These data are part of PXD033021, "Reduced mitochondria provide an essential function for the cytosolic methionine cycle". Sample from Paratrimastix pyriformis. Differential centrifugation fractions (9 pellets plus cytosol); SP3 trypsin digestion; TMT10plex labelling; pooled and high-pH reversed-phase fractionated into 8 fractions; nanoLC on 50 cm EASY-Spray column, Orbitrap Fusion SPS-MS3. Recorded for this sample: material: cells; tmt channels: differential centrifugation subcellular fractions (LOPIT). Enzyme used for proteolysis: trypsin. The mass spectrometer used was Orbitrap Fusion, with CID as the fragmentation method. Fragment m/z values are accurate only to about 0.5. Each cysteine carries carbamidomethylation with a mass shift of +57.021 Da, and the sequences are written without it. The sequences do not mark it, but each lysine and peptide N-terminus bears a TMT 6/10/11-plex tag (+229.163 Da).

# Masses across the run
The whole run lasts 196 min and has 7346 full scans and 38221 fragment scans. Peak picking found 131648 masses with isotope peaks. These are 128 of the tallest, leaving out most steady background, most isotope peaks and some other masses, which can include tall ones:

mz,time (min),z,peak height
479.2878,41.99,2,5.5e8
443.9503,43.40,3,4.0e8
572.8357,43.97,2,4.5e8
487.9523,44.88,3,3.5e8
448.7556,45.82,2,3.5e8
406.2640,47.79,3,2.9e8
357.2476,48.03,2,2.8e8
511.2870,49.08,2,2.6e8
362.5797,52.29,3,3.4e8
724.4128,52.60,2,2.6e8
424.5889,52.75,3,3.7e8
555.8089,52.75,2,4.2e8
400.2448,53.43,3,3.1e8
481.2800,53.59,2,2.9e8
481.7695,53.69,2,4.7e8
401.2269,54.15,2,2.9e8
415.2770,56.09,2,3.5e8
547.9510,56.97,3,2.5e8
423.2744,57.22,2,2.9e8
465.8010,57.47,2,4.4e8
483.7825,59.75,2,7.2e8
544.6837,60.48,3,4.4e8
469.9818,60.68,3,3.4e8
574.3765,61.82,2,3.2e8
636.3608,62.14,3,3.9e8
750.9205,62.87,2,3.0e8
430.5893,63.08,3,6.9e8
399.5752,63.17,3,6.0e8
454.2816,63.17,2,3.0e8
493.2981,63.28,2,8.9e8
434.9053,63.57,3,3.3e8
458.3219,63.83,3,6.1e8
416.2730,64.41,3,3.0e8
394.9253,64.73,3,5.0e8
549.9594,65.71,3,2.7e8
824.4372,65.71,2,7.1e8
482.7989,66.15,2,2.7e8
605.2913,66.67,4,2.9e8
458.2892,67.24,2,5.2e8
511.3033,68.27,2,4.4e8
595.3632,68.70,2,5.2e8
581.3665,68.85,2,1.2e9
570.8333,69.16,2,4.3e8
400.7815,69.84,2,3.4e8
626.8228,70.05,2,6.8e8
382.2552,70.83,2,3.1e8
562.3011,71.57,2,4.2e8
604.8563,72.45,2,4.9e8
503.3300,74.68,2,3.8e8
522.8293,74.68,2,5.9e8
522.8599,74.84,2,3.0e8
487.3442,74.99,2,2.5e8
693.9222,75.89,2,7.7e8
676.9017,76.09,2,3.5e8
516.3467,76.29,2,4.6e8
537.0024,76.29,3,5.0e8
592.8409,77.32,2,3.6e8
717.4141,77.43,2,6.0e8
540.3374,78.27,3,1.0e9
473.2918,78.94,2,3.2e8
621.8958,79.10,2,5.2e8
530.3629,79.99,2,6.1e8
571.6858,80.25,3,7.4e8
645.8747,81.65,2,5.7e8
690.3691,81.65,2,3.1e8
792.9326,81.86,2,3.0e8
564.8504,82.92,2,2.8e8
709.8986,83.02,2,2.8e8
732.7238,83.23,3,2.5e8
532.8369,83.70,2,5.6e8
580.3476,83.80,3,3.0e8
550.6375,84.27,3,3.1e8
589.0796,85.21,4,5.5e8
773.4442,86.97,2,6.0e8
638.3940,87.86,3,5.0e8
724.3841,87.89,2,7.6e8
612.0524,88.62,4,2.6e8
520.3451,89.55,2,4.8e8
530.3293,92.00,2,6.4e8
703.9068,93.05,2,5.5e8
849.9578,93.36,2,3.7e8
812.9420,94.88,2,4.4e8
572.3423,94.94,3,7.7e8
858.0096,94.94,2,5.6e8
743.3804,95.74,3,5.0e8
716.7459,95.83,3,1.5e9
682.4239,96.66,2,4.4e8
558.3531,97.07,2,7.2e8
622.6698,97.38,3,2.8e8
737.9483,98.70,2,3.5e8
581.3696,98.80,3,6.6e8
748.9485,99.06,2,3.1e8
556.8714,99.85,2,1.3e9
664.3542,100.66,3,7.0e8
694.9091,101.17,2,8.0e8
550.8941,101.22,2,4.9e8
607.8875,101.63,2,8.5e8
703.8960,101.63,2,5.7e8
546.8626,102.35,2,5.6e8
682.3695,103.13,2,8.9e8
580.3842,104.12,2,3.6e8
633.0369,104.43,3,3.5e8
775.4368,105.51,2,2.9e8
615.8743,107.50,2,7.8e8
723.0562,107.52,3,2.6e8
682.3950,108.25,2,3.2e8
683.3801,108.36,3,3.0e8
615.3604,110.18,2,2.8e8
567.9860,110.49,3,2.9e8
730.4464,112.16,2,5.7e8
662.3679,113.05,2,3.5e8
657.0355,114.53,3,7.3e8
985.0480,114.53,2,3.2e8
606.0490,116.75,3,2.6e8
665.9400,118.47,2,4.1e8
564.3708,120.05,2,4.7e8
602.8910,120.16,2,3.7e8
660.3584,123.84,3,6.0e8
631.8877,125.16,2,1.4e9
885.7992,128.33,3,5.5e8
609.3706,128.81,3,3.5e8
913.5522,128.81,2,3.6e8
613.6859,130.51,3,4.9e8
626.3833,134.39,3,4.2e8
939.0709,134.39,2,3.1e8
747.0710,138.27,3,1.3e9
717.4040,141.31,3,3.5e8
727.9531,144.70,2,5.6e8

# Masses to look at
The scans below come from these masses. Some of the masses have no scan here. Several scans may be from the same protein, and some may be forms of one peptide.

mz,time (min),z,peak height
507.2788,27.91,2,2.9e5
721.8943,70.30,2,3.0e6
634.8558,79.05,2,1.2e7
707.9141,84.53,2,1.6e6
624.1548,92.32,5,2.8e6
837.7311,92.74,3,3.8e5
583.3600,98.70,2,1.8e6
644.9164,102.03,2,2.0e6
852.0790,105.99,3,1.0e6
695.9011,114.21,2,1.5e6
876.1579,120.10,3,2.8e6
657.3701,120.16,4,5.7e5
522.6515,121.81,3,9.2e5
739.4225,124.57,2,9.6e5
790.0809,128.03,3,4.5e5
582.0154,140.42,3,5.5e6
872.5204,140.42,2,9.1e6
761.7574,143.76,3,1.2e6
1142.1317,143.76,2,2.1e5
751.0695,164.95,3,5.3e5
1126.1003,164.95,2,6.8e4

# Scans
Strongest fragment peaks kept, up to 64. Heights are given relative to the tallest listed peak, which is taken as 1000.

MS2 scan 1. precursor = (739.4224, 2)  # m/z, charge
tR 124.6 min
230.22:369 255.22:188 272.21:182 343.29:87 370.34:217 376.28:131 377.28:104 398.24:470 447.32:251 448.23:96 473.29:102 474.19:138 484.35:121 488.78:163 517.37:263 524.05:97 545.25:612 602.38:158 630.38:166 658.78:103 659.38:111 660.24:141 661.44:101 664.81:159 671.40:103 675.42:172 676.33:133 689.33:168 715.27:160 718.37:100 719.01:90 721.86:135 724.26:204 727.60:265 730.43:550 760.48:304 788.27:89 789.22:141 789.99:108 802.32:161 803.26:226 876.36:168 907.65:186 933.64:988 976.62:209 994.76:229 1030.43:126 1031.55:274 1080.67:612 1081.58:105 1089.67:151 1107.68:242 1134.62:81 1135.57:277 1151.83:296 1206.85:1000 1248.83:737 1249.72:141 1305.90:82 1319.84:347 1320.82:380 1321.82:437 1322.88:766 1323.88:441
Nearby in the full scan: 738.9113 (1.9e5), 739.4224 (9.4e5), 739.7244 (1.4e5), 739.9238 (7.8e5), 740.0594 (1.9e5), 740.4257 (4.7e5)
Labelled peaks:
272.21,y2 +PR
484.35,y4 +LV
718.37,y6 +FS
876.36,y8 +SA
933.64,y9 +G
1080.67,y10 +F
1151.83,y11 +A
398.24,b2 +PA
545.25,b3 +F
602.38,b4 +G
689.33,b5 +S
760.48,b6 +A
907.65,b7 +F
994.76,b8 +S
1107.68,b9 +L
1206.85,b10 +V
255.22,y2-NH3
1134.62,y11-NH3
671.40,b5-H2O
976.62,b8-H2O
1089.67,b9-H2O
370.34,a2
517.37,a3
730.43,p-H2O²⁺
1081.58,y10 isotope
Candidates:
- PAFGSAFSLVPR | 0.99

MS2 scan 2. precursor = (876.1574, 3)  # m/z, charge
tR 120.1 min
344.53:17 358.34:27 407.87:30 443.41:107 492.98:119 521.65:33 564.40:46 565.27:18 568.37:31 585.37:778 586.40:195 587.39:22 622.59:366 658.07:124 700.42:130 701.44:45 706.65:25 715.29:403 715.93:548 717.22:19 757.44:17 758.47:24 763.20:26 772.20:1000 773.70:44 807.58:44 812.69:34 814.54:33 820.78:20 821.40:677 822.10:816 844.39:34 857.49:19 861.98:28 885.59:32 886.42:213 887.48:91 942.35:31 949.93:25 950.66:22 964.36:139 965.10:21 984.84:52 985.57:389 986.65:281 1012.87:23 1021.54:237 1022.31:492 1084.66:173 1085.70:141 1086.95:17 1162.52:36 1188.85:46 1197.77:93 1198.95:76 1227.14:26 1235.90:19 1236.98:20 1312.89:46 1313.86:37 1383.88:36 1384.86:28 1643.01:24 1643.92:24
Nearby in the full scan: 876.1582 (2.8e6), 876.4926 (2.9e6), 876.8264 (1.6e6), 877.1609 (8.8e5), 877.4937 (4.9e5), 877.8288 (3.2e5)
Labelled peaks:
585.37,y5
700.42,y6 +D
886.42,y7 +W
985.57,y8 +V
1084.66,y9 +V
1197.77,y10 +L
1312.89,y11 +D
1383.88,y12 +A
1643.01,y15 +GSD
822.10,y15²⁺
358.34,b3²⁺ +KGA
814.54,b4 +V
407.87,b4²⁺
885.59,b5 +A
443.41,b5²⁺
984.84,b6 +V
492.98,b6²⁺
521.65,b7²⁺ +G
622.59,b9²⁺ +SD
658.07,b10²⁺ +A
772.20,b12²⁺ +DL
821.40,b13²⁺ +V
964.36,b15²⁺ +VW
1021.54,b16²⁺ +D
1162.52,b19²⁺ +PAL
568.37,y5-NH3
706.65,b11-H2O²⁺
763.20,b12-H2O²⁺
715.29,b11²⁺ or b3
586.40,y5 isotope
701.44,y6 isotope
887.48,y7 isotope
986.65,y8 isotope
1085.70,y9 isotope
1198.95,y10 isotope
1313.86,y11 isotope
1384.86,y12 isotope
1643.92,y15 isotope
Candidates:
- KGAVAVGSDADLVVWDPALER | 0.99

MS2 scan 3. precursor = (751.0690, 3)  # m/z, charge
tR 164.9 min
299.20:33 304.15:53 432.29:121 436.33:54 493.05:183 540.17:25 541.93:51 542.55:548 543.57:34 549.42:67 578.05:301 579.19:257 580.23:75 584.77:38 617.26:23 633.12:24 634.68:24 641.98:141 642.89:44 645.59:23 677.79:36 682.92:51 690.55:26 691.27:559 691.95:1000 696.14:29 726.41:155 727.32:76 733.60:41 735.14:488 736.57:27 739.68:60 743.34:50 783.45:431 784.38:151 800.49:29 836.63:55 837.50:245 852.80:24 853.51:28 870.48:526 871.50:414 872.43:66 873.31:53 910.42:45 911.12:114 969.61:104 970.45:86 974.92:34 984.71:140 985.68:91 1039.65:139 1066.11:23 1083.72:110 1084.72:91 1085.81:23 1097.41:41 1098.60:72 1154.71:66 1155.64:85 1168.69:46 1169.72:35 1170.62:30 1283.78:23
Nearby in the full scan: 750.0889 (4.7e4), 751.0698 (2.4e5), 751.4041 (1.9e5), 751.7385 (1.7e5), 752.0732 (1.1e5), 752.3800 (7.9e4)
Labelled peaks:
304.15,y2 +ER
432.29,y3 +Q
726.41,y5 +FF
783.45,y6 +G
870.48,y7 +S
969.61,y8 +V
549.42,y9²⁺ +Q
1168.69,y10 +A
584.77,y10²⁺
743.34,b5
800.49,b6 +G
984.71,b8 +AL
493.05,b8²⁺
1083.72,b9 +V
542.55,b9²⁺
1154.71,b10 +A
578.05,b10²⁺
641.98,b11²⁺ +Q
735.14,b13²⁺ +VS
691.27,y12²⁺ or b12²⁺
727.32,y5 isotope
784.38,y6 isotope
985.68,b8 isotope
1084.72,b9 isotope
1169.72,y10 isotope
Candidates:
- VELDGGALVAQVSGFFQER | 0.99

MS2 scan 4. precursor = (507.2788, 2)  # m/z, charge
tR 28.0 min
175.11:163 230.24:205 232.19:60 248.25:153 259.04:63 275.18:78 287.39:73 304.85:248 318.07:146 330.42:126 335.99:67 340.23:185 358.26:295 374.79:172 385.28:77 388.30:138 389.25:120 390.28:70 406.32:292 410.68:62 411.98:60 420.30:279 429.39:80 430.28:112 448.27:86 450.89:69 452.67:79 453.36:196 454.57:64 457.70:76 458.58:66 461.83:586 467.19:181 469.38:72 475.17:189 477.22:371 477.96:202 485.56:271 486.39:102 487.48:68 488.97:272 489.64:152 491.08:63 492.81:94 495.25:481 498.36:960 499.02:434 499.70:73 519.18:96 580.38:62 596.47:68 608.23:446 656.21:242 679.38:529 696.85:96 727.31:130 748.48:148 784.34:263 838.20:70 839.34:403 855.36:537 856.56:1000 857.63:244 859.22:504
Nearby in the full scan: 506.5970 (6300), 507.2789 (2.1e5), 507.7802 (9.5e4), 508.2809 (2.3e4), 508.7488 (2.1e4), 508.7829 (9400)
Labelled peaks:
175.11,y1 +R
406.32,y3 +AC
519.18,y4 +L
656.21,y5 +H
727.31,y6 +A
358.26,b2 +GA
495.25,b3 +H
608.23,b4 +L
304.85,b4²⁺
679.38,b5 +A
839.34,b6 +C
318.07,y2-NH3
340.23,b2-H2O
477.22,b3-H2O
259.04,a1
467.19,a3
580.38,a4
498.36,p-H2O²⁺
Candidates:
- GAHLACR | 0.99

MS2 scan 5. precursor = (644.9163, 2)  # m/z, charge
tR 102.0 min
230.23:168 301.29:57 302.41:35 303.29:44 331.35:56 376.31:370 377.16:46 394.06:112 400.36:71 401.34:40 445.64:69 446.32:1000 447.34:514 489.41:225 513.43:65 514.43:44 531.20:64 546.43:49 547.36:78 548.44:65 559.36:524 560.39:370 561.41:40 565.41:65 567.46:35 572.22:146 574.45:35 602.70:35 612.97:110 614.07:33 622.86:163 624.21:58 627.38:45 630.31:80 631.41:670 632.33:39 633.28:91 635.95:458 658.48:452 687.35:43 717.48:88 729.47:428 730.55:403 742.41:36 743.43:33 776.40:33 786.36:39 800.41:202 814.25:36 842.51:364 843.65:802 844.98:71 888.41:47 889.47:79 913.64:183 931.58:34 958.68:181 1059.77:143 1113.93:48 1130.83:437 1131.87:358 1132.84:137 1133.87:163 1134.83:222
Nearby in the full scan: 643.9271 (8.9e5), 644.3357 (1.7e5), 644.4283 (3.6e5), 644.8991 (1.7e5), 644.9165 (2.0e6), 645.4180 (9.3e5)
Labelled peaks:
376.31,y1 +K
631.41,y4 +ALA
730.55,y5 +V
843.65,y6 +L
958.68,y7 +D
331.35,b1 +T
446.32,b2 +D
559.36,b3 +L
658.48,b4 +V
729.47,b5 +A
842.51,b6 +L
913.64,b7 +A
303.29,a1
635.95,p-H2O²⁺
377.16,y1 isotope
632.33,y4 isotope
Candidates:
- TDLVALAK | 0.99

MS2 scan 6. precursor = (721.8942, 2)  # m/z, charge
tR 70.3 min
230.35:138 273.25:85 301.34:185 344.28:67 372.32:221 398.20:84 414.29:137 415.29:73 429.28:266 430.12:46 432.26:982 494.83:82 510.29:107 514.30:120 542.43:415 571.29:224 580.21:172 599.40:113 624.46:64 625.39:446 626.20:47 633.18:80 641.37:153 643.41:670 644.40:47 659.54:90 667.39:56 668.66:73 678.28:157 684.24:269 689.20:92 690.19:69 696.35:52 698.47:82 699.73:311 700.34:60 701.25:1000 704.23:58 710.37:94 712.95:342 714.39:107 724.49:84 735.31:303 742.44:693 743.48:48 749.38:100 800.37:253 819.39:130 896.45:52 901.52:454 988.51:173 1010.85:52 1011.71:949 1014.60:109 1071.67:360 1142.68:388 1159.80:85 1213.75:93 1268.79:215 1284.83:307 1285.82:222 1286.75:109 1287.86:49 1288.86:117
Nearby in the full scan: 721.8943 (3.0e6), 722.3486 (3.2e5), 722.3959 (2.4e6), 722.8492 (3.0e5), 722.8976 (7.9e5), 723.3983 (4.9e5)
Labelled peaks:
432.26,y3 +QER
701.25,y6 +PGD
800.37,y7 +V
901.52,y8 +T
1014.60,y9 +L
1071.67,y10 +G
1142.68,y11 +A
301.34,b1 +A
372.32,b2 +A
429.28,b3 +G
542.43,b4 +L
643.41,b5 +T
742.44,b6 +V
896.45,b8 +PG
1011.71,b9 +D
1268.79,b11 +QE
414.29,y3-H2O
625.39,b5-H2O
724.49,b6-H2O
273.25,a1
344.28,a2
514.30,a4
712.95,p-H2O²⁺
430.12,b3 isotope
626.20,b5-H2O isotope
644.40,b5 isotope
743.48,b6 isotope
Candidates:
- AAGLTVPGDQER | 0.99

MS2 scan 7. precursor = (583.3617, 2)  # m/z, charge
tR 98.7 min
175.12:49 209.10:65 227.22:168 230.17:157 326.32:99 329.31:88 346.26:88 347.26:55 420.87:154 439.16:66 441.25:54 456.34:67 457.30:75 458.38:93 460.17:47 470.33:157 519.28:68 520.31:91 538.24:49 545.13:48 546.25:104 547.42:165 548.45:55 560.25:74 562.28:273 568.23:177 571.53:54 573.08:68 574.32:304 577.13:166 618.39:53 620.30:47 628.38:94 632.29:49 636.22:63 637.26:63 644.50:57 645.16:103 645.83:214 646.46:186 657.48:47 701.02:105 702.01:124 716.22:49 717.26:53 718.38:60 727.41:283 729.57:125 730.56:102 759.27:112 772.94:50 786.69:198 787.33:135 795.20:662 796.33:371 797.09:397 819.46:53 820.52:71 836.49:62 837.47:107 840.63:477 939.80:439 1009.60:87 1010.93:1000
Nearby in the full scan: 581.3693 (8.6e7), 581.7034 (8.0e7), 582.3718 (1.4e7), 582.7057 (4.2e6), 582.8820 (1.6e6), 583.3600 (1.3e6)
Labelled peaks:
227.22,y2 +AH
326.32,y3 +V
837.47,y8
329.31,b1 +V
628.38,b4 +IGE
727.41,b5 +V
840.63,b6 +I
939.80,b7 +V
1010.93,b8 +A
209.10,y2-H2O
819.46,y8-H2O
574.32,p-H2O²⁺
Candidates:
- VIGEVIVAH | 0.99

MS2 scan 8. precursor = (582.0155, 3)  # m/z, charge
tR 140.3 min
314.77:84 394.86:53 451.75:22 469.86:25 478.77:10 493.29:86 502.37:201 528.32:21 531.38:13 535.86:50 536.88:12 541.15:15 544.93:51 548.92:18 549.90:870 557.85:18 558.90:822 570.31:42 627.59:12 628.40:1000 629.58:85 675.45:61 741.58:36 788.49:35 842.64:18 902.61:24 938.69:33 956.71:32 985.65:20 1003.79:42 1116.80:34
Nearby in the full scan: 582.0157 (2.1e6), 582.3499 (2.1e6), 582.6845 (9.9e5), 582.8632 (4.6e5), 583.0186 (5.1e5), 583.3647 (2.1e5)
Labelled peaks:
531.38,y5
628.40,y6 +P
314.77,y6²⁺
741.58,y7 +I
842.64,y8 +T
956.71,y9 +N
528.32,b3 +AIN
675.45,b4 +F
788.49,b5 +L
902.61,b6 +N
1003.79,b7 +T
502.37,b7²⁺
1116.80,b8 +I
558.90,b8²⁺
938.69,y9-H2O
469.86,y9-H2O²⁺
985.65,b7-H2O
493.29,b7-H2O²⁺
549.90,b8-H2O²⁺
629.58,y6 isotope
Candidates:
- AINFLNTIPSGVLR | 0.99

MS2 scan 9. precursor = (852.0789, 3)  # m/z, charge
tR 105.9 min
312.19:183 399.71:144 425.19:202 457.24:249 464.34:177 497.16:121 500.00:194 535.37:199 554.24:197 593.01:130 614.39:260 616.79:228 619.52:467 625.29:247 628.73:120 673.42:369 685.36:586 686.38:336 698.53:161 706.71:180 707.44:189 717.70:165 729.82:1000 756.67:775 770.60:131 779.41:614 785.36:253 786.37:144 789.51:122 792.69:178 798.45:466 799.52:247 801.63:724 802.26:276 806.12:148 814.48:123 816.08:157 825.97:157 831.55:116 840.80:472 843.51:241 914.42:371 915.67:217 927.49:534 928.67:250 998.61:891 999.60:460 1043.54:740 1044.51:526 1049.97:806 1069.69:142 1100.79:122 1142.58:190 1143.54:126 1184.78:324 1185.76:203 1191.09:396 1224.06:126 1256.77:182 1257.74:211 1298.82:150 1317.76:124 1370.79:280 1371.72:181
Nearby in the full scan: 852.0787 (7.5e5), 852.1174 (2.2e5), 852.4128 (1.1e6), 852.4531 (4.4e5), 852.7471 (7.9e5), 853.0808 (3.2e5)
Labelled peaks:
312.19,y2 +HR
425.19,y3 +I
554.24,y4 +E
625.29,y5 +A
785.36,y6 +C
914.42,y7 +E
1043.54,y8 +E
1142.58,y9 +V
628.73,y10²⁺ +N
814.48,y13²⁺ +AWN
614.39,b4
685.36,b5 +A
798.45,b6 +L
927.49,b7 +E
998.61,b8 +A
500.00,b8²⁺
1184.78,b9 +W
593.01,b9²⁺
1298.82,b10 +N
756.67,b12²⁺ +NV
686.38,b5 isotope
786.37,y6 isotope
799.52,b6 isotope
928.67,b7 isotope
999.60,b8 isotope
1044.51,y8 isotope
1143.54,y9 isotope
1185.76,b9 isotope
Candidates:
- ESPAALEAWNNVEECAEIHR | 0.99

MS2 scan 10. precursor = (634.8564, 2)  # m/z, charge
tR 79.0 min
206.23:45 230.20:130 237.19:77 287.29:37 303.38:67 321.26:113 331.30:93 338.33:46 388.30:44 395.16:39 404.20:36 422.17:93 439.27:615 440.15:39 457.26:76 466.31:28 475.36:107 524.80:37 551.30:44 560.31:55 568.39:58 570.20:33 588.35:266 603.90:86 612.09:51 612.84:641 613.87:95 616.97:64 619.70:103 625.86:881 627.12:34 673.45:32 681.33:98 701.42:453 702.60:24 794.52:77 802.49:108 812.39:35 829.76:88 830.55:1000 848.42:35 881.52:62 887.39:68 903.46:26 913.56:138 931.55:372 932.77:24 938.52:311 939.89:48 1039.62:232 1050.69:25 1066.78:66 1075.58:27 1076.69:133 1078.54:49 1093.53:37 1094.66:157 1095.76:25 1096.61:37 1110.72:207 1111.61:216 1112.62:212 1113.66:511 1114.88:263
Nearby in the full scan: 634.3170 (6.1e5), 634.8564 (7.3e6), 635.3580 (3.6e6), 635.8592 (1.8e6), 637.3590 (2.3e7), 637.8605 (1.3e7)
Labelled peaks:
338.33,y2 +YR
439.27,y3 +T
568.39,y4 +E
681.33,y5 +L
794.52,y6 +L
881.52,y7 +S
938.52,y8 +G
331.30,b1 +T
388.30,b2 +G
475.36,b3 +S
588.35,b4 +L
701.42,b5 +L
830.55,b6 +E
931.55,b7 +T
1094.66,b8 +Y
321.26,y2-NH3
422.17,y3-NH3
551.30,y4-NH3
457.26,b3-H2O
913.56,b7-H2O
1076.69,b8-H2O
303.38,a1
673.45,a5
802.49,a6
625.86,p-H2O²⁺
440.15,y3 isotope
702.60,b5 isotope
1095.76,b8 isotope
Candidates:
- TGSLLETYR | 0.99

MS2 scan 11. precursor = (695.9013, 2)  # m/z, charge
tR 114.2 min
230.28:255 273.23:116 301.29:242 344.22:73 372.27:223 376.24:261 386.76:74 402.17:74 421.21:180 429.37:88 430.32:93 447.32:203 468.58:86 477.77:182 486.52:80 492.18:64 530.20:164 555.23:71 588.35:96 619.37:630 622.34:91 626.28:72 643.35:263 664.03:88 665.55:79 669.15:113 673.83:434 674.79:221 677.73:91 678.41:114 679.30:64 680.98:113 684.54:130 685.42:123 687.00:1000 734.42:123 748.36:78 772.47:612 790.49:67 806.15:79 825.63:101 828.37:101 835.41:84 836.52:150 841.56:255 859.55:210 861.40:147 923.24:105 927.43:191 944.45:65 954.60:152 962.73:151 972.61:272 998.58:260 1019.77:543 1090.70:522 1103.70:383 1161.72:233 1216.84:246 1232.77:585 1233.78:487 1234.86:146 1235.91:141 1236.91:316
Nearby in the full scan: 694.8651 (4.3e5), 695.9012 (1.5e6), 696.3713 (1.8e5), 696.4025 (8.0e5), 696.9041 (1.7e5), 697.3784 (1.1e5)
Labelled peaks:
619.37,y5
748.36,y6 +E
962.73,y8 +TL
1019.77,y9 +G
1090.70,y10 +A
301.29,b1 +A
372.27,b2 +A
429.37,b3 +G
643.35,b5 +TL
772.47,b6 +E
859.55,b7 +S
972.61,b8 +L
1103.70,b9 +M
1216.84,b10 +L
402.17,y3-NH3
841.56,b7-H2O
954.60,b8-H2O
273.23,a1
344.22,a2
687.00,p-H2O²⁺
Candidates:
- AAGTLESLMLR | 0.99

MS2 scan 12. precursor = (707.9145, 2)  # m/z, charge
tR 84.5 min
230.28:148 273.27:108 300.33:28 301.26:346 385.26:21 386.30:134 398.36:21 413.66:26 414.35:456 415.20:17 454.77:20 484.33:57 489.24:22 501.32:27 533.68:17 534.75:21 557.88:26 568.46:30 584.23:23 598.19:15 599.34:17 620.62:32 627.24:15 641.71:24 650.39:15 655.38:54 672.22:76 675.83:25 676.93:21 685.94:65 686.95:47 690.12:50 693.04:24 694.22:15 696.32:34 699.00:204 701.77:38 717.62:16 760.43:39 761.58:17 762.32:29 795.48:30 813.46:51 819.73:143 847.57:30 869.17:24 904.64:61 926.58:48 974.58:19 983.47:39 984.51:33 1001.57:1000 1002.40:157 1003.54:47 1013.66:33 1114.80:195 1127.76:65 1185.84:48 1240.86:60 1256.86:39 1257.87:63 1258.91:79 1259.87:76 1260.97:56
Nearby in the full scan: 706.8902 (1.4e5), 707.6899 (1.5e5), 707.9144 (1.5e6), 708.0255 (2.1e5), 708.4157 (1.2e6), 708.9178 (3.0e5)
Labelled peaks:
489.24,y4
760.43,y7 +GTL
847.57,y8 +S
904.64,y9 +G
1001.57,y10 +P
501.32,y10²⁺
1114.80,y11 +L
557.88,y11²⁺
301.26,b1 +A
414.35,b2 +L
568.46,b4 +PG
655.38,b5 +S
813.46,b7 +GT
926.58,b8 +L
1013.66,b9 +S
1127.76,b10 +N
1240.86,b11 +I
385.26,y3-NH3
983.47,y10-H2O
795.48,b7-H2O
273.27,a1
386.30,a2
699.00,p-H2O²⁺
415.20,b2 isotope
761.58,y7 isotope
1002.40,y10 isotope
Candidates:
- ALPGSGTLSNIR | 0.99

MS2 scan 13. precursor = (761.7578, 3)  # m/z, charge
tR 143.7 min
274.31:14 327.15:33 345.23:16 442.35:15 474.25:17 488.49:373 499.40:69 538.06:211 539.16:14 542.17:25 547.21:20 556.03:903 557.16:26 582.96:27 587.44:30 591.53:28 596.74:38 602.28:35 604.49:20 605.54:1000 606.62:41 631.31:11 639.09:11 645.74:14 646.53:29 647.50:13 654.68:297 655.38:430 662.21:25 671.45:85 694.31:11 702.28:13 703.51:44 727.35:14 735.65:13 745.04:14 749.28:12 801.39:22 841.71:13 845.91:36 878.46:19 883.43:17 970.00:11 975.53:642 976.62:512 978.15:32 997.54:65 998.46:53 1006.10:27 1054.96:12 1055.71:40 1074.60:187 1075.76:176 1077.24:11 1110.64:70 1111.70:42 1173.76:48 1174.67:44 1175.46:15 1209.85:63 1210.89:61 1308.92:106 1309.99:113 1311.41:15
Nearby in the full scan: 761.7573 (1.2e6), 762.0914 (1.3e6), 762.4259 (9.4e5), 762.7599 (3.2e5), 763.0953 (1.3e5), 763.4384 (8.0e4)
Labelled peaks:
602.28,y5
975.53,y8 +PLY
488.49,y8²⁺
1074.60,y9 +V
538.06,y9²⁺
1173.76,y10 +V
587.44,y10²⁺
499.40,b3 +LVG
671.45,b5 +GD
997.54,b8 +PDN
1110.64,b9 +L
556.03,b9²⁺
1209.85,b10 +V
605.54,b10²⁺
1308.92,b11 +V
654.68,b11²⁺
703.51,b12²⁺ +P
976.62,y8 isotope
998.46,b8 isotope
1111.70,b9 isotope
1174.67,y10 isotope
Candidates:
- LVGGDPDNLVVPLYQEAVR | 0.99

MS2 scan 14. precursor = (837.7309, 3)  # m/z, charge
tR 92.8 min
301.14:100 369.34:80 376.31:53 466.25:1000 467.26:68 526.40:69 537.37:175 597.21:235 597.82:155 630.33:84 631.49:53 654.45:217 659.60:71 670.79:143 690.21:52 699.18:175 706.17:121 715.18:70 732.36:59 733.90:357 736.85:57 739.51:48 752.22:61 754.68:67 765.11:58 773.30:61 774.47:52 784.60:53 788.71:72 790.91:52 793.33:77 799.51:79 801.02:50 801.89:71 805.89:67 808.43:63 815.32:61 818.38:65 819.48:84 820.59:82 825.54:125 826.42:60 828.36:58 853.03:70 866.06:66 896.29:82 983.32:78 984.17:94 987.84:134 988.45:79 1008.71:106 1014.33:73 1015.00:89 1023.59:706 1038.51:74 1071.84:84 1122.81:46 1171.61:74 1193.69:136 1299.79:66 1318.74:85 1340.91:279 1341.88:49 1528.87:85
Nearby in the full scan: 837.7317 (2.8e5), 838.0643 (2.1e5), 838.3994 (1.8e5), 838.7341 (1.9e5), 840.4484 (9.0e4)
Labelled peaks:
369.34,y3 +PPR
466.25,y4 +P
537.37,y5 +A
896.29,y8 +DDE
983.32,y9 +S
1171.61,y11 +GM
1318.74,y12 +F
301.14,b1 +A
526.40,b3 +PQ
654.45,b4 +Q
1008.71,b8
1122.81,b9 +N
1193.69,b10 +A
1340.91,b11 +F
670.79,b11²⁺
699.18,b12²⁺ +G
1528.87,b13 +M
765.11,b13²⁺
808.43,b14²⁺ +S
866.06,b15²⁺ +D
987.84,b17²⁺ +DE
1023.59,b18²⁺ +A
1071.84,b19²⁺ +P
799.51,b14-H2O²⁺
467.26,y4 isotope
1341.88,b11 isotope
Candidates:
- APQQPDAANAFGMSDDEAPPPR | 0.99

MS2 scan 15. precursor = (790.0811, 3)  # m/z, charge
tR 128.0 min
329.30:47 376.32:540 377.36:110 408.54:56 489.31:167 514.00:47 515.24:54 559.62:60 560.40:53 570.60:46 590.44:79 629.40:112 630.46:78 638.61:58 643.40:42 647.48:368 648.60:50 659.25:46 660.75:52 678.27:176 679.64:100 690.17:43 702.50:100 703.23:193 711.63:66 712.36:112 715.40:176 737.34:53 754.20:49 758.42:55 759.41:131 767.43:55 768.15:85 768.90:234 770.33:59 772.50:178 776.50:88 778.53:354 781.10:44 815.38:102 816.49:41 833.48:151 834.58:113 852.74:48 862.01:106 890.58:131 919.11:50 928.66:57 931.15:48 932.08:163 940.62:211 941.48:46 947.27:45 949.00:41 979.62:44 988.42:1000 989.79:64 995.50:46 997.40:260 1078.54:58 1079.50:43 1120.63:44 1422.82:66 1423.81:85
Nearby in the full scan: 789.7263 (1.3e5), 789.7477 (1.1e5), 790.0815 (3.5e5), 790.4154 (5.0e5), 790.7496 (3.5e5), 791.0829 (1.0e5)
Labelled peaks:
376.32,y1 +K
489.31,y2 +I
590.44,y3 +T
647.48,y4 +G
776.50,y5 +E
833.48,y6 +G
329.30,b1 +V
515.24,b2 +W
678.27,b3 +Y
890.58,b5 +PD
1078.54,b7 +GM
1422.82,b10 +NTE
940.62,b15²⁺
997.40,b16²⁺ +I
629.40,y4-H2O
928.66,y7-H2O
702.50,y11-H2O²⁺
988.42,b16-H2O²⁺
759.41,b11-H2O²⁺ or y5-NH3
377.36,y1 isotope
648.60,y4 isotope
1079.50,b7 isotope
Candidates:
- VWYPDGMNTELGEGTIK | 0.99

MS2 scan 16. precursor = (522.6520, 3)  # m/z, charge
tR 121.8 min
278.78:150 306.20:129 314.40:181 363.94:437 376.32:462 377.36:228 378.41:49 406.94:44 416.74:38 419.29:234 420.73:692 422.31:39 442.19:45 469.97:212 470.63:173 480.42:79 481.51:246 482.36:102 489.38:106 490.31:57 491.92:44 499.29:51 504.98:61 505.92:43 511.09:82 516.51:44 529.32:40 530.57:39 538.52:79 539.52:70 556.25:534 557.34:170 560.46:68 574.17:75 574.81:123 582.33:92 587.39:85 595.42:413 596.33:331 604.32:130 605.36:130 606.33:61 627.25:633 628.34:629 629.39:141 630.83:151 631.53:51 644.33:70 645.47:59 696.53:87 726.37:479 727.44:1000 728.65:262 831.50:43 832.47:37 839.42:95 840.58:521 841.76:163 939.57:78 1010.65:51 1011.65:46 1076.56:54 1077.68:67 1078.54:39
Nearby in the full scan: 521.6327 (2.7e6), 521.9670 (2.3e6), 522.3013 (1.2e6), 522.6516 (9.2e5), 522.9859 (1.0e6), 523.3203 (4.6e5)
Relative to scan 7, this peptide measures about 400.23 Da heavier. Recurring here: scan 7's b5, b6, b7 and b8. Moved by the same mass: that scan's y2 to 627.25 (y5 here), y3 to 726.37 (y6 here).
Labelled peaks:
306.20,y2 +MR
419.29,y3 +L
556.25,y4 +H
278.78,y4²⁺
627.25,y5 +A
314.40,y5²⁺
726.37,y6 +V
363.94,y6²⁺
839.42,y7 +I
469.97,y8²⁺ +V
442.19,b2 +VI
499.29,b3 +G
727.44,b5 +EV
840.58,b6 +I
939.57,b7 +V
470.63,b7²⁺
1010.65,b8 +A
574.81,b9²⁺ +H
630.83,b10²⁺ +L
696.53,b11²⁺ +M
420.73,b6²⁺ or y7²⁺
557.34,y4 isotope
841.76,b6 isotope
Candidates:
- VIGEVIVAHLMR | 0.99

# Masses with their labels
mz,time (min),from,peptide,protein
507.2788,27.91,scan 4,GAHLACR,Uncharacterized protein (A0ABQ8US66)
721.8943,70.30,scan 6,AAGLTVPGDQER,Uncharacterized protein (A0ABQ8US66)
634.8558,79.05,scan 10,TGSLLETYR,dihydropyrimidinase (A0ABQ8UQ69)
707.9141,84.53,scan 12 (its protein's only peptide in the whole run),ALPGSGTLSNIR,TBC1 domain family member 2B (A0ABQ8USI2) (rests on one peptide)
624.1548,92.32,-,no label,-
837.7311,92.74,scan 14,APQQPDAANAFGMSDDEAPPPR,Uncharacterized protein (A0ABQ8US66)
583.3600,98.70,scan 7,VIGEVIVAH,dihydropyrimidinase (A0ABQ8UQ69)
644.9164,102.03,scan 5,TDLVALAK,Uncharacterized protein (A0ABQ8US66)
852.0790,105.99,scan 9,ESPAALEAWNNVEECAEIHR,Uncharacterized protein (A0ABQ8US66)
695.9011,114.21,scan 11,AAGTLESLMLR,Uncharacterized protein (A0ABQ8US66)
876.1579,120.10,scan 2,KGAVAVGSDADLVVWDPALER,dihydropyrimidinase (A0ABQ8UQ69)
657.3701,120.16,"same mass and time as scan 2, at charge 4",KGAVAVGSDADLVVWDPALER,dihydropyrimidinase (A0ABQ8UQ69)
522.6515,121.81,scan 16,VIGEVIVAHLMR,dihydropyrimidinase (A0ABQ8UQ69)
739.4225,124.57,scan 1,PAFGSAFSLVPR,dihydropyrimidinase (A0ABQ8UQ69)
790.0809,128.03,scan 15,VWYPDGMNTELGEGTIK,Uncharacterized protein (A0ABQ8US66)
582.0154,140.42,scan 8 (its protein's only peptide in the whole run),AINFLNTIPSGVLR,Aminoacyl-histidine dipeptidase (A0ABQ8UAY5) (rests on one peptide)
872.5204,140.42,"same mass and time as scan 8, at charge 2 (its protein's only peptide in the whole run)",AINFLNTIPSGVLR,Aminoacyl-histidine dipeptidase (A0ABQ8UAY5) (rests on one peptide)
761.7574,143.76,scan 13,LVGGDPDNLVVPLYQEAVR,Uncharacterized protein (A0ABQ8US66)
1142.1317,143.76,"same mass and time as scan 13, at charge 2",LVGGDPDNLVVPLYQEAVR,Uncharacterized protein (A0ABQ8US66)
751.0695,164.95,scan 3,VELDGGALVAQVSGFFQER,Uncharacterized protein (A0ABQ8US66)
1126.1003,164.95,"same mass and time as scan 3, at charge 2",VELDGGALVAQVSGFFQER,Uncharacterized protein (A0ABQ8US66)

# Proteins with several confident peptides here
- Scans 1, 2, 7, 10 and 16: 5 peptides of dihydropyrimidinase (PAPYR_3271, A0ABQ8UQ69). These scans cover residues 152-160, 313-324, 436-456 and 511-522 of its 539 residues.
- Scans 3, 4, 5, 6, 9, 11, 13, 14 and 15: 9 peptides of Uncharacterized protein (PAPYR_1802, A0ABQ8US66). These scans cover residues 46-62, 364-383, 419-425, 606-627, 1026-1037, 1895-1902, 2478-2488, 2496-2514 and 3862-3880 of its 9875 residues.